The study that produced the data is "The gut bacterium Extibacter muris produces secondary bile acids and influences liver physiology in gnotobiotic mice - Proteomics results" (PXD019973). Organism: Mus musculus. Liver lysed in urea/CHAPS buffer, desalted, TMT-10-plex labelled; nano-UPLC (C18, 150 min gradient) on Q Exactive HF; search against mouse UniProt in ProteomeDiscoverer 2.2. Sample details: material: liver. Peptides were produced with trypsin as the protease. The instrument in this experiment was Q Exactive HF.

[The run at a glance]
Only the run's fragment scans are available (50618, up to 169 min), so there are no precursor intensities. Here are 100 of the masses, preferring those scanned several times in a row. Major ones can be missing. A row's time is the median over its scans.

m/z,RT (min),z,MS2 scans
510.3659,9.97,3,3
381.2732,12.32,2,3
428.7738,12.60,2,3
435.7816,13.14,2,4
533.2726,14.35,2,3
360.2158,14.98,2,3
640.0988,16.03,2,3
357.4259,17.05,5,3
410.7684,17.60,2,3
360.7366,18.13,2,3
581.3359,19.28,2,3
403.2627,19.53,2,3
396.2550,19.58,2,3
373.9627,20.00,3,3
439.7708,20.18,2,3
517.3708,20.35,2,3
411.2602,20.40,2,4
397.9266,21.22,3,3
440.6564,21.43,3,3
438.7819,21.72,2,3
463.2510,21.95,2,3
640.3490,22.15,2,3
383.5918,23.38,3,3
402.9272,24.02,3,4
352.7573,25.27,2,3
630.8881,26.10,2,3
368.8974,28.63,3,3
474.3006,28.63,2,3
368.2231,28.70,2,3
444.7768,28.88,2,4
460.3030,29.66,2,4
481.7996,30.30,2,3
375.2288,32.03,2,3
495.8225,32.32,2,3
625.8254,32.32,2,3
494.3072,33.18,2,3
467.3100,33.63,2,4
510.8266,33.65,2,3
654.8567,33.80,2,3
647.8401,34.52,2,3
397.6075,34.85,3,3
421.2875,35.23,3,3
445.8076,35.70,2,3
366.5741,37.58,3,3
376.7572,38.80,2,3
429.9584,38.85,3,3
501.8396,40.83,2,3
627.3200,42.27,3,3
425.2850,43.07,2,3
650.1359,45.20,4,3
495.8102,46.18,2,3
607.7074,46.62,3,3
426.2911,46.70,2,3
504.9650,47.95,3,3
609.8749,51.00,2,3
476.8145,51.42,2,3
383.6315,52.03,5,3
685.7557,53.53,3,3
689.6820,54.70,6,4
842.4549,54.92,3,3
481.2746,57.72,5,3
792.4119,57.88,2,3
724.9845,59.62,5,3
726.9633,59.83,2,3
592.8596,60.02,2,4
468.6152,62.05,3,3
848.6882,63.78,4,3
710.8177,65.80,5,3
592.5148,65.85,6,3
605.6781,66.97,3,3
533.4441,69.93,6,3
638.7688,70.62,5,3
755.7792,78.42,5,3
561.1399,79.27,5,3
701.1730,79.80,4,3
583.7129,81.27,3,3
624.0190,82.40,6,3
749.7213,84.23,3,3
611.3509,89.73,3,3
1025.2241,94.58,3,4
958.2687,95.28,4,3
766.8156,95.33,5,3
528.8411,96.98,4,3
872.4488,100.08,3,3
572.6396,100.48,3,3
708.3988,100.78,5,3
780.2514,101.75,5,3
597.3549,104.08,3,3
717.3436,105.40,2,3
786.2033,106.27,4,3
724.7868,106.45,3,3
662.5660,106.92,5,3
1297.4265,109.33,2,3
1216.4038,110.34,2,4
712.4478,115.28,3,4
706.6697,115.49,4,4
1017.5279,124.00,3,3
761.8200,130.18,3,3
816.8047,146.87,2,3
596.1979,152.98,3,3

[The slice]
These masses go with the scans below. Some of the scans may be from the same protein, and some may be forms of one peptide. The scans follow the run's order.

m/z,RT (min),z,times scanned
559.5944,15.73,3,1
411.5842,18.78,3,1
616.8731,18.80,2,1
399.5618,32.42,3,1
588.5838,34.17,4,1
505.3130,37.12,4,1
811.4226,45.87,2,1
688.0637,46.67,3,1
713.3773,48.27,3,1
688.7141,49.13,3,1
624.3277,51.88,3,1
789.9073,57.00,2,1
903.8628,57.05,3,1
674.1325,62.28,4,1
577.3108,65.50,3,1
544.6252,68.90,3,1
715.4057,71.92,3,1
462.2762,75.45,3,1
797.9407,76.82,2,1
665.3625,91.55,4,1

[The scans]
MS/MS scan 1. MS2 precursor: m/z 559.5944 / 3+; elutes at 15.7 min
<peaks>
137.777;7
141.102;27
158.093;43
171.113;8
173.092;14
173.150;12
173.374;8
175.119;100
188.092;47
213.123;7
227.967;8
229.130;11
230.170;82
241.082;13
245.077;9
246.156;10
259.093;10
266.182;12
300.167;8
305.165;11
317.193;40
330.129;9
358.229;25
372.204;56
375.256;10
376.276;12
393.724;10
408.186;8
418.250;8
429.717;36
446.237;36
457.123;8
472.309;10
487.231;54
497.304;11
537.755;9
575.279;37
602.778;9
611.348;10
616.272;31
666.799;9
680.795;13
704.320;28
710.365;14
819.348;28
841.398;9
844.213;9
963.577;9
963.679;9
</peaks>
Matched peaks:
y(1)-NH3 158.09
y(1) 175.12
y(2)-NH3 229.13
whole tag 230.17
EE-H2O internal 241.08
DE internal 245.08
y(2) 246.16
EE internal 259.09
y(3)-NH3 300.17
y(3) 317.19
EEA internal 330.13
b(1) 358.23
b(4)²⁺ 372.20
b(5)²⁺ 429.72
y(4) 446.24
b(6)²⁺ 487.23
b(2)-NH3 497.30
y(5) 575.28
b(3)-NH3 611.35
b(8)²⁺ 616.27
b(9)²⁺ 680.80
y(6) 704.32
y(7) 819.35
b(5)-NH3 841.40
Putative peptide: (tmt)-QRNDDDEEEAAR
How sure: 0.99
Alternatives: none
Source protein: Caldesmon 1 (Cald1, E9QA15)

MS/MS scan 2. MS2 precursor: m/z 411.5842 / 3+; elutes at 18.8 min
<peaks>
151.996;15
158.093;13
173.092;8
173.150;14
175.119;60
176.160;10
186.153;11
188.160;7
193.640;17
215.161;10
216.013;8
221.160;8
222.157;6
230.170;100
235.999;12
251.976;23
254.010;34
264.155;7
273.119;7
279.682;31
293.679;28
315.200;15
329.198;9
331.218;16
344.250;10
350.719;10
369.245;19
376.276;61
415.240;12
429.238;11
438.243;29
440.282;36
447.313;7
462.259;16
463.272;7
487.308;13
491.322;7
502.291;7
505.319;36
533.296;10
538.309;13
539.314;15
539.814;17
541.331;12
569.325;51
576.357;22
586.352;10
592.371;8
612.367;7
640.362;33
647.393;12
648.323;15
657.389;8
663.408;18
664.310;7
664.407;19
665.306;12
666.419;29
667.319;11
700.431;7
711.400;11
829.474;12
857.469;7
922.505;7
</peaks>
Matched peaks:
b(1)²⁺ 193.64
whole tag 230.17
b(3)²⁺ 293.68
b(4)²⁺ 329.20
y(1) 376.28
b(6)²⁺ 429.24
b(2)-NH3 440.28
y(2)-H2O 487.31
y(2) 505.32
b(3)-NH3 569.33
y(3) 576.36
b(3) 586.35
b(4)-NH3 640.36
y(4) 647.39
b(4) 657.39
b(5)-NH3 711.40
a(6) 829.47
b(6) 857.47
Putative peptide: (tmt)-RAEAAEK(tmt)
How sure: 0.99
Alternatives: none
Source protein: Caldesmon 1 (Cald1, E9QA15)

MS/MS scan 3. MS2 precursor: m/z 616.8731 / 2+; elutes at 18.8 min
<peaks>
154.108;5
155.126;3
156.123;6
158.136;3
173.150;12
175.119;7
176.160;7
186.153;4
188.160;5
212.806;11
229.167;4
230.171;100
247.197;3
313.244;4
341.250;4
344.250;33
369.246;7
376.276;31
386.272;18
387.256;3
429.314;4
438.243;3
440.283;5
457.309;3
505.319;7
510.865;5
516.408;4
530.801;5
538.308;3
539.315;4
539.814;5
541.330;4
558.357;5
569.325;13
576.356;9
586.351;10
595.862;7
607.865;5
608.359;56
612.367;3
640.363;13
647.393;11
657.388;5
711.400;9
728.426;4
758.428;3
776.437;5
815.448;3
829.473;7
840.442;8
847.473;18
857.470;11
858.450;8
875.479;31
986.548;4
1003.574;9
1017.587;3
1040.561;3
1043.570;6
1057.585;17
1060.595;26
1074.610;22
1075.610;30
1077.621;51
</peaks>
Same neutral mass as scan 2, in a different charge state and at about the same time. Recurring here: scan 2's b(3), b(4), b(6), y(1), y(2), y(3) and y(4).
Matched peaks:
whole tag 230.17
y(1) 376.28
b(1) 386.27
a(2) 429.31
b(2)-NH3 440.28
b(2) 457.31
y(2) 505.32
a(3) 558.36
b(3)-NH3 569.33
y(3) 576.36
b(3) 586.35
prec-H2O²⁺ 607.87
prec-NH3²⁺ 608.36
b(4)-NH3 640.36
y(4) 647.39
b(4) 657.39
b(5)-NH3 711.40
b(5) 728.43
y(5)-H2O 758.43
y(5) 776.44
a(6) 829.47
b(6)-NH3 840.44
y(6) 847.47
b(6) 857.47
Putative peptide: (tmt)-RAEAAEK(tmt)
How sure: 0.99
Alternatives: none
Source protein: Caldesmon 1 (Cald1, E9QA15)

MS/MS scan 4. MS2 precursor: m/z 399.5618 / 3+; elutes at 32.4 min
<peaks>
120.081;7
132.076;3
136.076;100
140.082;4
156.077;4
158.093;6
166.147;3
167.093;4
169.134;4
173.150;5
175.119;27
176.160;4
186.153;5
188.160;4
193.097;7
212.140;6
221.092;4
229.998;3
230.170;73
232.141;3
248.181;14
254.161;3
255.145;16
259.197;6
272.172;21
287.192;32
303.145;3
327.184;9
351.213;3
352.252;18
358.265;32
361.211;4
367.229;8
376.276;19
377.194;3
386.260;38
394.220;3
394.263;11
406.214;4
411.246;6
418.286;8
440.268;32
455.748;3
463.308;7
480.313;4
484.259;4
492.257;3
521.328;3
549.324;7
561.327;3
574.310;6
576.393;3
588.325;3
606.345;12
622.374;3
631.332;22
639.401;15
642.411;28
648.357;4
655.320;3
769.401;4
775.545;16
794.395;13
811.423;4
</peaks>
Matched peaks:
imm Y 136.08
y(1)-NH3 158.09
y(1) 175.12
YG-CO internal 193.10
YG internal 221.09
whole tag 230.17
y(2)-H2O 254.16
y(2)-NH3 255.15
a(1) 259.20
y(2) 272.17
b(1) 287.19
a(2) 358.27
GYR internal 377.19
b(2) 386.26
y(6)²⁺ 406.21
y(3)-NH3 411.25
y(7)²⁺ 455.75
a(3) 521.33
b(3) 549.32
y(4)-NH3 574.31
b(4) 606.35
y(5)-NH3 631.33
y(5) 648.36
b(5) 769.40
y(6)-NH3 794.40
y(6) 811.42
Putative peptide: (tmt)-GVYGYRPR
How sure: 0.99
Alternatives: none
Source protein: 2-oxoadipate dehydrogenase complex component E1 (Dhtkd1, A2ATU0)

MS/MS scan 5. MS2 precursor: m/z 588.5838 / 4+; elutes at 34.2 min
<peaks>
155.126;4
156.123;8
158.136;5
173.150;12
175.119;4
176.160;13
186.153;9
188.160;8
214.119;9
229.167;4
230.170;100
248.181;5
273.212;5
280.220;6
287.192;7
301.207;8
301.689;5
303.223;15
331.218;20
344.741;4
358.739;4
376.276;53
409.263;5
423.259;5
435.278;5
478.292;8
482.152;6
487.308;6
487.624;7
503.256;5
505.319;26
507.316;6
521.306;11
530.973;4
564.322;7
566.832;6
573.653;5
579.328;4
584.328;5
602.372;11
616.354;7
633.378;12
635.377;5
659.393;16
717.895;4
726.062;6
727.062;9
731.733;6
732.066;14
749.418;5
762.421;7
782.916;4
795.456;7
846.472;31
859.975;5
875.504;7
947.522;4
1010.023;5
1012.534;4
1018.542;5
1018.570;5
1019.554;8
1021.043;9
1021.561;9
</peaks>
Matched peaks:
whole tag 230.17
b(2)²⁺ 358.74
y(1) 376.28
b(3)²⁺ 423.26
y(2)-H2O 487.31
b(6)³⁺ 487.62
y(2) 505.32
b(8)³⁺ 573.65
prec-NH3⁴⁺ 584.33
y(3)-NH3 616.35
y(3) 633.38
y(4) 762.42
b(7)²⁺ 795.46
b(8)²⁺ 859.98
Putative peptide: (tmt)-K(tmt)EEK(tmt)EEEEQEK(tmt)
How sure: 0.99
Alternatives: none
Source protein: Caldesmon 1 (Cald1, E9QA15)

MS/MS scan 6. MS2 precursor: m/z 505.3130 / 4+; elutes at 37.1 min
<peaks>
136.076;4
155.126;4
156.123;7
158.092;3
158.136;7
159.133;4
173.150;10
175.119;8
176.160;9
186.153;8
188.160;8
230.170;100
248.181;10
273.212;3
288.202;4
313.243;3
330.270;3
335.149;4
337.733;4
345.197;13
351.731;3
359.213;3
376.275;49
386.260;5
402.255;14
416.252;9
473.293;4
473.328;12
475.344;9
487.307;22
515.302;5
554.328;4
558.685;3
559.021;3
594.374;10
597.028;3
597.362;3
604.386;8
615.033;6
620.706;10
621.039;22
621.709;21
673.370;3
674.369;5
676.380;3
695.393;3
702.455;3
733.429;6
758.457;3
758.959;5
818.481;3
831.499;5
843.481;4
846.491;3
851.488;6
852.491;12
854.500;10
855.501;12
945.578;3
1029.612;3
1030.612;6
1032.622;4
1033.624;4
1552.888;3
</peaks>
Matched peaks:
whole tag 230.17
b(1) 345.20
b(2)²⁺ 351.73
y(1) 376.28
b(3)²⁺ 416.25
y(2) 475.34
b(7)³⁺ 515.30
y(8)³⁺ 558.69
y(8)³⁺ iso1 559.02
y(6)²⁺ 594.37
y(3) 604.39
b(2) 702.46
y(4) 733.43
b(3) 831.50
Putative peptide: (tmt)-DK(tmt)EPK(tmt)EEVK(tmt)
How sure: 0.99
Alternatives: none
Source protein: Caldesmon 1 (Cald1, E9QA15)

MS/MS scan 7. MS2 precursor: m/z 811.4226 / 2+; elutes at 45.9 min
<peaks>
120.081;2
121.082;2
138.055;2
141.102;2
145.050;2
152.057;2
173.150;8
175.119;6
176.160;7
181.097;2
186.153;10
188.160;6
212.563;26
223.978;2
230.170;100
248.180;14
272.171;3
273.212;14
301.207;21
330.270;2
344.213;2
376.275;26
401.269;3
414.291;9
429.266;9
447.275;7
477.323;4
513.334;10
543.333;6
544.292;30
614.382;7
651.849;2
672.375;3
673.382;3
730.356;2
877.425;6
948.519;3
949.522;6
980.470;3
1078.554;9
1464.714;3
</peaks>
Matched peaks:
imm F 120.08
whole tag 230.17
a(1) 273.21
b(1) 301.21
y(1) 376.28
a(2) 401.27
b(2) 429.27
y(2) 513.33
b(3) 544.29
y(3) 614.38
b(5) 730.36
b(6) 877.43
y(7) 1078.55
Putative peptide: (tmt)-AQN(deam)GEFMTHK(tmt)
How sure: 0.99
Alternatives: none
Source protein: Caldesmon 1 (Cald1, E9QA15)

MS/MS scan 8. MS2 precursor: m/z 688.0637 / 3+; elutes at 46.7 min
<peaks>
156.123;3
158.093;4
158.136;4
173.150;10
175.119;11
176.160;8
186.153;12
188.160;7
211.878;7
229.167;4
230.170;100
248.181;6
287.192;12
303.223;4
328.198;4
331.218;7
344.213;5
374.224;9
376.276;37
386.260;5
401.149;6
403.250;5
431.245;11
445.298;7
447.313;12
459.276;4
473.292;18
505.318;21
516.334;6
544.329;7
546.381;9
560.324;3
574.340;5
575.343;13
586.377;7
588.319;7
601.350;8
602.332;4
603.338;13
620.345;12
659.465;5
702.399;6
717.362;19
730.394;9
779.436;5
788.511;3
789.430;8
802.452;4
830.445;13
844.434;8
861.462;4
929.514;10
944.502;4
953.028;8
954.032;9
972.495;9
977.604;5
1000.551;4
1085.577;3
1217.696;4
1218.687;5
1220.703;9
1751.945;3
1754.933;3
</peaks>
Matched peaks:
whole tag 230.17
b(1) 287.19
b(2) 344.21
y(1) 376.28
a(3) 403.25
b(3) 431.25
y(2) 505.32
a(4) 516.33
b(4) 544.33
IK(tmt)D internal 586.38
b(5) 601.35
y(3)-H2O 602.33
y(3) 620.35
a(6) 702.40
b(6) 730.39
b(11)²⁺ 779.44
b(7) 844.43
a(8) 944.50
b(8) 972.50
y(4) 977.60
b(9) 1085.58
Putative peptide: (tmt)-GGSLGENQIK(tmt)DEK(tmt)
How sure: 0.99
Alternatives: none
Source protein: a variant or close relative of Caldesmon 1 (Cald1, E9QA15)

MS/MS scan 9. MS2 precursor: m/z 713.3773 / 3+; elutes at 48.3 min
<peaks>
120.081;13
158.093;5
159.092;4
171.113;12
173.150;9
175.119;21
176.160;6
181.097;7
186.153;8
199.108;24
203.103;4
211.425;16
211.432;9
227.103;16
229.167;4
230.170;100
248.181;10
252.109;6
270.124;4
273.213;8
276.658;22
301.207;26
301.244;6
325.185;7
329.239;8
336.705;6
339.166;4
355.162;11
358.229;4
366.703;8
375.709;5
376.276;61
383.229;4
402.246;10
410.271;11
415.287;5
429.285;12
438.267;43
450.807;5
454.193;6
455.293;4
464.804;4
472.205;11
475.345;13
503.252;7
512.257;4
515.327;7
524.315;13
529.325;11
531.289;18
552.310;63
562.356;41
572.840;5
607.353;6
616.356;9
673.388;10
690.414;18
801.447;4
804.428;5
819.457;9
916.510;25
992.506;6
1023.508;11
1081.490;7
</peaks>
Matched peaks:
imm F 120.08
y(1)-NH3 158.09
y(1) 175.12
whole tag 230.17
a(1) 301.24
b(1) 329.24
y(3) 402.25
b(4)²⁺ 429.29
b(5)²⁺ 464.80
b(6)²⁺ 529.33
y(4) 531.29
b(7)²⁺ 572.84
b(8)-H2O²⁺ 607.35
b(8)²⁺ 616.36
b(11)²⁺ 804.43
y(9) 1081.49
Putative peptide: (tmt)-VK(tmt)GNAESSFNDENLR
How sure: 0.99
Alternatives: none
Source protein: Cytochrome P450 2D10 (Cyp2d10, P24456)

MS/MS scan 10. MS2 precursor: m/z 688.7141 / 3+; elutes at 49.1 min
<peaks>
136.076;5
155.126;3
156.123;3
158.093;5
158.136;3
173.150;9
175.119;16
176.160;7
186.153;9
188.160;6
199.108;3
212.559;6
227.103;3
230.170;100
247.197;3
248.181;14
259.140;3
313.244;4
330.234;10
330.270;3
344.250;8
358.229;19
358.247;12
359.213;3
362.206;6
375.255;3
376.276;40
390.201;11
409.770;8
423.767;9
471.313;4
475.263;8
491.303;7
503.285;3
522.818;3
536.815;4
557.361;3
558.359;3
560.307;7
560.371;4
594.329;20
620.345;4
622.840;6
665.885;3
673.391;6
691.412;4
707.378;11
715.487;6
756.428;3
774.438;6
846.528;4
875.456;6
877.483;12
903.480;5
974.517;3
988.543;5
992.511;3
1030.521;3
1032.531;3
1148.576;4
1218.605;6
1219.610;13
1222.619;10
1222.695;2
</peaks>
Matched peaks:
whole tag 230.17
a(1) 330.23
b(1) 358.23
b(2)²⁺ 358.25
y(1) 376.28
b(3)²⁺ 423.77
y(2) 491.30
b(5)²⁺ 536.82
b(6)²⁺ 594.33
y(3) 620.35
b(7)²⁺ 622.84
y(4) 707.38
b(2) 715.49
b(3) 846.53
y(6) 877.48
y(7) 992.51
y(9) 1218.61
Putative peptide: (tmt)-QK(tmt)MPEDGLSEDK(tmt)
How sure: 0.99
Alternatives: none
Source protein: Caldesmon 1 (Cald1, E9QA15)
Likely also present: (tmt)-C(cam)LGLTEAQTR (2+, m/z 689.37): y(1) 175.12, y(4) 475.26, b(2) 503.29, b(3) 560.31, b(4) 673.39, b(5) 774.44, y(8) 875.46, b(6) 903.48, b(7) 974.52, y(9) 988.54

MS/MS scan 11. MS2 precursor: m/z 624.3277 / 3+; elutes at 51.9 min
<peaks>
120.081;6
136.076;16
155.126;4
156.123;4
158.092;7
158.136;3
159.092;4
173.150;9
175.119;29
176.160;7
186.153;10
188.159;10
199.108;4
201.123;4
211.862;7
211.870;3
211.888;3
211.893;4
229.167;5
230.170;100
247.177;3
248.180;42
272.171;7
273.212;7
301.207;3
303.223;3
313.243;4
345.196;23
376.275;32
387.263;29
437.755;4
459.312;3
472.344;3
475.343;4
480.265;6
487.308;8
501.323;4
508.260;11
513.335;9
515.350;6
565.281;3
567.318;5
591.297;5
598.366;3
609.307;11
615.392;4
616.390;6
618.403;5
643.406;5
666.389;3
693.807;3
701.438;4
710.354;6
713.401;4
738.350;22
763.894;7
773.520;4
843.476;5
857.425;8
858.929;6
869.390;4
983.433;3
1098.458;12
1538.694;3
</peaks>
Matched peaks:
imm Y 136.08
y(1)-NH3 158.09
y(1) 175.12
whole tag 230.17
b(1) 345.20
y(4)²⁺ 387.26
a(2) 480.27
b(2) 508.26
y(2)-NH3 515.35
y(7)²⁺ 567.32
b(3)-H2O 591.30
b(3) 609.31
y(3)-NH3 643.41
a(4) 710.35
b(4) 738.35
y(10)²⁺ 763.89
y(4) 773.52
b(5) 869.39
b(6) 983.43
b(7) 1098.46
Putative peptide: (tmt)-DYTEMNDLQK(tmt)R
How sure: 0.99
Alternatives: none
Source protein: Glutathione peroxidase 1 (Gpx1, P11352)

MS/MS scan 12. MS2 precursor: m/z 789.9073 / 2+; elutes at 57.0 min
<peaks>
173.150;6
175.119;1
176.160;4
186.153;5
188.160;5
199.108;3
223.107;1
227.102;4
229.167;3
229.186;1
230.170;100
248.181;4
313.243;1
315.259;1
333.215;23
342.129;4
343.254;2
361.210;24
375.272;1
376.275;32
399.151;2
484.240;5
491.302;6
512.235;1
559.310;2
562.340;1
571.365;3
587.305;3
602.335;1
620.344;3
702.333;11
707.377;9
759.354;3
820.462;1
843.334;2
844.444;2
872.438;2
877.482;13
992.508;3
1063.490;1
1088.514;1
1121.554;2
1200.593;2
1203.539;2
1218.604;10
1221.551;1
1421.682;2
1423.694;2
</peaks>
Relative to scan 10, the neutral mass is about 485.32 Da lighter. Shared peaks include that scan's y(1), y(2), y(3), y(4), y(6), y(7) and y(9). Shifted by that mass: that scan's b(3) to 361.21 (b(1) here).
Matched peaks:
PE-CO internal 199.11
PE internal 227.10
whole tag 230.17
a(1) 333.22
PED internal 342.13
b(1) 361.21
y(1) 376.28
PEDG internal 399.15
y(2) 491.30
PEDGL internal 512.24
a(3) 559.31
b(3) 587.31
y(3)-H2O 602.34
y(3) 620.34
b(4) 702.33
y(4) 707.38
b(5) 759.35
y(5) 820.46
a(6) 844.44
b(6) 872.44
y(6) 877.48
y(7) 992.51
b(8) 1088.51
y(8) 1121.55
y(9)-H2O 1200.59
b(9) 1203.54
y(9) 1218.60
Putative peptide: (tmt)-MPEDGLSEDK(tmt)
How sure: 0.99
Alternatives: none
Source protein: Caldesmon 1 (Cald1, E9QA15)

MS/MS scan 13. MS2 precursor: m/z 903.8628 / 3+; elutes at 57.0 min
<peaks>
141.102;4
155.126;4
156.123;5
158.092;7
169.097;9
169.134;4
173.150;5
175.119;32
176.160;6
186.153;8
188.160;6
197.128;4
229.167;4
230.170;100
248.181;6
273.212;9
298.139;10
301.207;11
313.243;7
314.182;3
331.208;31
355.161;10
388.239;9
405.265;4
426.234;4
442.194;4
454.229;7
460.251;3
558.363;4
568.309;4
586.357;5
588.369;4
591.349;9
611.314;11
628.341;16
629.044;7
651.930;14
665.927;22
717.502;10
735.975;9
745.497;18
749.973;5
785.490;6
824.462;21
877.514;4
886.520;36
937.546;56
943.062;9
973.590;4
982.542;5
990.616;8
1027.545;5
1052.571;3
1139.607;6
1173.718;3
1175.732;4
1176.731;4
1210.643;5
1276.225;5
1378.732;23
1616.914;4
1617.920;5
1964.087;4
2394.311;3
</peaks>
Matched peaks:
PA-CO internal 141.10
y(1)-NH3 158.09
PA internal 169.10
PV-CO internal 169.13
y(1) 175.12
PV internal 197.13
whole tag 230.17
a(1) 273.21
PAE internal 298.14
b(1) 301.21
y(3)-NH3 314.18
y(3) 331.21
PAEG internal 355.16
b(2) 388.24
PAASD internal 442.19
PAEGV internal 454.23
y(4) 460.25
K(tmt)PM internal 586.36
y(6)-NH3 611.31
y(6) 628.34
b(6)²⁺ 665.93
a(3) 717.50
b(3) 745.50
b(8)²⁺ 749.97
b(9)²⁺ 785.49
y(8) 824.46
b(11)-H2O²⁺ 877.51
b(11)²⁺ 886.52
y(9) 937.55
b(12)²⁺ 943.06
b(5) 973.59
y(17)²⁺ 982.54
y(10) 1052.57
y(11) 1139.61
y(12) 1210.64
y(14) 1378.73
y(17) 1964.09
Putative peptide: (tmt)-ASK(tmt)PMK(tmt)PAASDLPVPAEGVR selected as M+1
How sure: 0.99
Alternatives: none
Source protein: Caldesmon 1 (Cald1, E9QA15)

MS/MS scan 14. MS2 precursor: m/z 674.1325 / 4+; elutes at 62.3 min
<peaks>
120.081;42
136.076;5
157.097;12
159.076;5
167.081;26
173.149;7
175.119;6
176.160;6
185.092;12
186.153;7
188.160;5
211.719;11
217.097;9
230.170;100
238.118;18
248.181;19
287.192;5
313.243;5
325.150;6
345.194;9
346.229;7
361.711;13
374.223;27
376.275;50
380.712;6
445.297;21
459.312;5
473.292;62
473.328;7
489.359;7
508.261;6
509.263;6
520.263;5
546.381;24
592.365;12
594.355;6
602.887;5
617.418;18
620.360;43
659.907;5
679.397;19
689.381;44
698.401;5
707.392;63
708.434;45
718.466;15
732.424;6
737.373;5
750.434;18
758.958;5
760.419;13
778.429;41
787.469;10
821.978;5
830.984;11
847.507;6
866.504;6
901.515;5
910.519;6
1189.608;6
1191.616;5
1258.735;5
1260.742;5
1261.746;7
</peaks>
Matched peaks:
imm F 120.08
PS-CO internal 157.10
SA internal 159.08
PS-H2O internal 167.08
PS internal 185.09
whole tag 230.17
b(1) 287.19
a(2) 346.23
b(2) 374.22
y(1) 376.28
a(3) 445.30
b(3) 473.29
y(2) 489.36
y(3) 546.38
a(4) 592.37
y(7)²⁺ 602.89
y(4) 617.42
b(4) 620.36
y(8)²⁺ 659.91
a(5) 679.40
b(5)-H2O 689.38
PNK(tmt)E internal 698.40
b(5) 707.39
y(9)²⁺ 708.43
y(5) 718.47
a(6) 750.43
y(10)²⁺ 758.96
b(6)-H2O 760.42
b(6) 778.43
y(11)²⁺ 787.47
y(12)-H2O²⁺ 821.98
y(12)²⁺ 830.98
y(6) 847.51
y(13)²⁺ 866.50
y(14)-NH3²⁺ 901.52
Putative peptide: (tmt)-GSVFSAPSASGTPNK(tmt)ETAGLK(tmt)
How sure: 0.99
Alternatives: none
Source protein: Caldesmon 1 (Cald1, E9QA15)

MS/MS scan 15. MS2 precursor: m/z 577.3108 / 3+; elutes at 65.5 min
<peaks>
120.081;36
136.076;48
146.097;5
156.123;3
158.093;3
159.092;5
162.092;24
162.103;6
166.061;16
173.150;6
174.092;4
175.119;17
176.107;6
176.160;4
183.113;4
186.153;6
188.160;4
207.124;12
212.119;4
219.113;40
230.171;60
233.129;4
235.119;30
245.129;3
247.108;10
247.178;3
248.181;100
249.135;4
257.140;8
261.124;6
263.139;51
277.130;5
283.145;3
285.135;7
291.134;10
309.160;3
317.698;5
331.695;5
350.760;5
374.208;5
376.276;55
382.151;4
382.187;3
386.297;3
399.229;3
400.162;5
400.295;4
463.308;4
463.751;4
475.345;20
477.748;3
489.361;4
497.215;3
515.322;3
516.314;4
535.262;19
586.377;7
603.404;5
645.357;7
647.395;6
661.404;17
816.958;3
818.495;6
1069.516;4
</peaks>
Matched peaks:
imm F 120.08
imm Y 136.08
y(1)-NH3 158.09
y(1) 175.12
whole tag 230.17
b(3)²⁺ 331.70
PYL internal 374.21
b(5)²⁺ 477.75
b(2)-NH3 516.31
b(6)²⁺ 535.26
b(3)-NH3 645.36
y(5) 661.40
b(6) 1069.52
Putative peptide: (tmt)-RFEYEDPYLIR
How sure: 0.90
Alternatives: none
Source protein: Cytochrome P450 2D10 (Cyp2d10, P24456) (or a close relative)

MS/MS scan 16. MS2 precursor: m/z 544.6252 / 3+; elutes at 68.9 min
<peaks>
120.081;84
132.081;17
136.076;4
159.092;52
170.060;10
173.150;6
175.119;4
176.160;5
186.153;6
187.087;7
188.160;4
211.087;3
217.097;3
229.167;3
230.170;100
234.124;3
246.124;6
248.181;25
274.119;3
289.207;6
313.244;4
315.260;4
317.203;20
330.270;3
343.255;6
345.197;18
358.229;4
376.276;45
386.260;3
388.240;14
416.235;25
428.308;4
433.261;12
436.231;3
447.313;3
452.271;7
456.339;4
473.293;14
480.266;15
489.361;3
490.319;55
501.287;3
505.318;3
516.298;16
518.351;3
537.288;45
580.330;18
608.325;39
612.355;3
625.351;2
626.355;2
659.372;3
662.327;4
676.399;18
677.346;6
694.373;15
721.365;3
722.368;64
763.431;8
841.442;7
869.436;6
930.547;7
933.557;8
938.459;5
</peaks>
Matched peaks:
imm F 120.08
imm Y 136.08
imm W 159.09
whole tag 230.17
SW-CO internal 246.12
SW internal 274.12
a(1) 289.21
b(1) 317.20
y(1) 376.28
a(2) 452.27
y(2)-NH3 473.29
b(2) 480.27
y(2) 490.32
b(3) 537.29
a(4) 580.33
b(4) 608.33
y(3)-NH3 659.37
y(3) 676.40
a(5) 694.37
b(5) 722.37
y(4) 763.43
a(6) 841.44
b(6) 869.44
b(7)-H2O 938.46
Putative peptide: (tmt)-SYGANFSWNK(tmt)
How sure: 0.99
Alternatives: none
Source protein: NADH dehydrogenase [ubiquinone] iron-sulfur protein 4, mitochondrial (Ndufs4, Q9CXZ1)

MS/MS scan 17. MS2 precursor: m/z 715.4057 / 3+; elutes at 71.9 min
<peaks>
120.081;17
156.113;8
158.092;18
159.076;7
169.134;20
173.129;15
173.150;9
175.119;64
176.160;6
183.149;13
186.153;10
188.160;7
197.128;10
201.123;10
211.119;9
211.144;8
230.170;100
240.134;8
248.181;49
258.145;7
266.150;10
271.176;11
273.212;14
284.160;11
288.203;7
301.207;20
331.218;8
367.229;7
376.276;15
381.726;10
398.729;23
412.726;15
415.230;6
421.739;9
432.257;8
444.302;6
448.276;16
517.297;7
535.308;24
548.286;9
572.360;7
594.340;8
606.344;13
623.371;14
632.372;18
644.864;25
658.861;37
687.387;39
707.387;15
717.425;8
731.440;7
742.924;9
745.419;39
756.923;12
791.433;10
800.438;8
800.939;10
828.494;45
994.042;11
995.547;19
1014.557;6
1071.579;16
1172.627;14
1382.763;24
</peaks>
Matched peaks:
imm F 120.08
y(1)-NH3 158.09
SA internal 159.08
PV-CO internal 169.13
SL-CO internal 173.13
y(1) 175.12
PL-CO internal 183.15
PV internal 197.13
SL internal 201.12
PL internal 211.14
whole tag 230.17
SLG-H2O internal 240.13
SLG internal 258.15
PVS-H2O internal 266.15
y(2)-NH3 271.18
a(1) 273.21
PVS internal 284.16
y(2) 288.20
b(1) 301.21
b(5)²⁺ 381.73
y(4)-NH3 415.23
b(6)-NH3²⁺ 421.74
y(4) 432.26
b(2) 448.28
b(3)-H2O 517.30
b(3) 535.31
b(10)²⁺ 594.34
b(4) 606.34
y(6) 632.37
b(11)²⁺ 658.86
b(12)²⁺ 707.39
y(7) 731.44
b(5)-NH3 745.42
b(13)²⁺ 756.92
b(14)-H2O²⁺ 791.43
b(14)²⁺ 800.44
b(14)²⁺ iso1 800.94
y(8) 828.49
y(10) 1014.56
y(11) 1071.58
y(12) 1172.63
y(14) 1382.76
Putative peptide: (tmt)-AFSARPLTGGEPVSLGSLR
How sure: 0.99
Alternatives: none
Source protein: Glutathione peroxidase 1 (Gpx1, P11352)

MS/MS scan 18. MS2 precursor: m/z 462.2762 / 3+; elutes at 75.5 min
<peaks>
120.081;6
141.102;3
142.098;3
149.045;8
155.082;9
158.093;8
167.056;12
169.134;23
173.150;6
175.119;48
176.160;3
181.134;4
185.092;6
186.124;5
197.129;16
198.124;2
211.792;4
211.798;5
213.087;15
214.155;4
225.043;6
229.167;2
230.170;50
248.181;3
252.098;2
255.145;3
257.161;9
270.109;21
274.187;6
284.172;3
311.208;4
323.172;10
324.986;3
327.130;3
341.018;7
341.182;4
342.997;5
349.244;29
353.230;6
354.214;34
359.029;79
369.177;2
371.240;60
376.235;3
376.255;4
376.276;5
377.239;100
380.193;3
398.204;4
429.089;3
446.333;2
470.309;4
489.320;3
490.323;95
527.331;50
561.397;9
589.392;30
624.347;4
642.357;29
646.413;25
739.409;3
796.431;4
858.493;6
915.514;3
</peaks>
Matched peaks:
imm F 120.08
GP internal 155.08
y(1)-NH3 158.09
VP-CO internal 169.13
y(1) 175.12
PD-CO internal 185.09
y(3)²⁺ 186.12
VP internal 197.13
PD internal 213.09
whole tag 230.17
y(2)-NH3 257.16
GPD internal 270.11
y(2) 274.19
GPDG internal 327.13
a(1) 349.24
y(3)-H2O 353.23
y(3)-NH3 354.21
VGPD internal 369.18
y(3) 371.24
b(1) 377.24
y(4) 470.31
b(2) 490.32
y(5) 527.33
a(3) 561.40
b(3) 589.39
y(6)-H2O 624.35
y(6) 642.36
b(4) 646.41
y(7) 739.41
y(8) 796.43
b(6) 858.49
b(7) 915.51
Putative peptide: (tmt)-FLVGPDGVPVR
How sure: 0.99
Alternatives: none
Source protein: Glutathione peroxidase 1 (Gpx1, P11352)

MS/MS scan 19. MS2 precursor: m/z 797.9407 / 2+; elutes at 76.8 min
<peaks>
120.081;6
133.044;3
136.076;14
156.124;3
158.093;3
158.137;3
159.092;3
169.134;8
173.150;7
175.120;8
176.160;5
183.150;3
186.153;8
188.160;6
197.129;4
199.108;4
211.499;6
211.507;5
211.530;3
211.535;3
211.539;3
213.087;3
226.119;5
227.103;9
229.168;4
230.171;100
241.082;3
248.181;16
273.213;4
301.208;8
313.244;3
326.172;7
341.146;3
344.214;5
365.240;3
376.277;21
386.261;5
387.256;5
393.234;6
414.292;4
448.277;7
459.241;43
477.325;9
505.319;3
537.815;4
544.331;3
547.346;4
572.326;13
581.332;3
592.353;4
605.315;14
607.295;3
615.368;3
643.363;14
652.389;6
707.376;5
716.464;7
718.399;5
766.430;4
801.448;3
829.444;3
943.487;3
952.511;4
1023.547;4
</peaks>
Matched peaks:
imm F 120.08
imm W 159.09
whole tag 230.17
b(1) 344.21
y(1) 376.28
b(2) 459.24
y(2) 505.32
a(3) 544.33
b(3) 572.33
a(4) 615.37
b(4) 643.36
y(3) 652.39
y(4) 766.43
a(5) 801.45
b(5) 829.44
b(6) 943.49
y(5) 952.51
y(6) 1023.55
Putative peptide: (tmt)-NDIAWNFEK(tmt)
How sure: 0.90
Alternatives: none
Source protein: Glutathione peroxidase 1 (Gpx1, P11352)

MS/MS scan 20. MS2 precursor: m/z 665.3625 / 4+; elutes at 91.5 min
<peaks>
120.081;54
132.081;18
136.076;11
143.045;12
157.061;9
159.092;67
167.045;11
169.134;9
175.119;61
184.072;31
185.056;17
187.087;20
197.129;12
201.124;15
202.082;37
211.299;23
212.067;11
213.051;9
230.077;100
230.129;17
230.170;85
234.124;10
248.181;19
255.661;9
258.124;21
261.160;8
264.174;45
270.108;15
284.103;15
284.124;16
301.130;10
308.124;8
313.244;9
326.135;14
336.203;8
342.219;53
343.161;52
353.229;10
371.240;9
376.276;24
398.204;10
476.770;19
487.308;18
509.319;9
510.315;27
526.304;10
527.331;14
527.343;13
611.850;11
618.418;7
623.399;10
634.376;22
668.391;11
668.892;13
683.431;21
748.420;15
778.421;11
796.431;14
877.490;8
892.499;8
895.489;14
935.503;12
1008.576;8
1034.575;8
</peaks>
Matched peaks:
imm F 120.08
imm W 159.09
VP-CO internal 169.13
y(1) 175.12
VP internal 197.13
a(2) 202.08
b(2)-H2O 212.07
b(2)-NH3 213.05
b(2) 230.08
AW-CO internal 230.13
whole tag 230.17
y(4)-NH3²⁺ 255.66
AW internal 258.12
FL internal 261.16
y(4)²⁺ 264.17
GPD internal 270.11
WN internal 301.13
b(3)-NH3 326.14
y(6)²⁺ 342.22
b(3) 343.16
PVR internal 353.23
y(9)²⁺ 476.77
EK(tmt) internal 487.31
y(4)-NH3 510.32
y(10)²⁺ 526.30
y(4) 527.34
K(tmt)FL internal 618.42
FEK(tmt) internal 634.38
y(6) 683.43
NFEK(tmt) internal 748.42
y(9)-NH3 935.50
y(10)-NH3 1034.58
Putative peptide: NDIAWNFEK(tmt)FLVGPDGVPVRR
How sure: 0.90
Alternatives: none
Source protein: Glutathione peroxidase 1 (Gpx1, P11352)

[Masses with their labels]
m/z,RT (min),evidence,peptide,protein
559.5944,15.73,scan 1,(tmt)-QRNDDDEEEAAR,Cald1
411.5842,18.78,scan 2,(tmt)-RAEAAEK(tmt),Cald1
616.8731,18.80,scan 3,(tmt)-RAEAAEK(tmt),Cald1
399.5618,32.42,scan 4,(tmt)-GVYGYRPR,Dhtkd1
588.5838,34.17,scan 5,(tmt)-K(tmt)EEK(tmt)EEEEQEK(tmt),Cald1
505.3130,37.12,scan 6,(tmt)-DK(tmt)EPK(tmt)EEVK(tmt),Cald1
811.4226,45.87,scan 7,(tmt)-AQN(deam)GEFMTHK(tmt),Cald1
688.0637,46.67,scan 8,(tmt)-GGSLGENQIK(tmt)DEK(tmt),a variant or close relative of Cald1
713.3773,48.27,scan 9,(tmt)-VK(tmt)GNAESSFNDENLR,Cyp2d10
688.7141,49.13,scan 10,(tmt)-QK(tmt)MPEDGLSEDK(tmt),Cald1
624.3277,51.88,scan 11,(tmt)-DYTEMNDLQK(tmt)R,Gpx1
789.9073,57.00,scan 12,(tmt)-MPEDGLSEDK(tmt),Cald1
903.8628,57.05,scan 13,(tmt)-ASK(tmt)PMK(tmt)PAASDLPVPAEGVR selected as M+1,Cald1
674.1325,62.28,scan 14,(tmt)-GSVFSAPSASGTPNK(tmt)ETAGLK(tmt),Cald1
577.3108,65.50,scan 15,(tmt)-RFEYEDPYLIR,Cyp2d10 (or a close relative)
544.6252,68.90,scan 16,(tmt)-SYGANFSWNK(tmt),Ndufs4
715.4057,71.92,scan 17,(tmt)-AFSARPLTGGEPVSLGSLR,Gpx1
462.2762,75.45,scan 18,(tmt)-FLVGPDGVPVR,Gpx1
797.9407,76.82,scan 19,(tmt)-NDIAWNFEK(tmt),Gpx1
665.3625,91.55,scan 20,NDIAWNFEK(tmt)FLVGPDGVPVRR,Gpx1

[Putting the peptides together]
- Scans 1, 2, 3, 5, 6, 7, 8, 10, 12, 13 and 14: 10 peptides of Caldesmon 1 (Cald1, E9QA15) or of its close relatives.
- Scans 9 and 15: 2 peptides of Cytochrome P450 2D10 (Cyp2d10, P24456). These scans cover residues 197-207 and 285-299 of its 504 residues. 1 of the peptides could also come from a close relative.
- Scans 11, 17, 18, 19 and 20: 5 peptides of Glutathione peroxidase 1 (Gpx1, P11352). These scans cover residues 16-34, 53-63 and 156-176 of its 201 residues.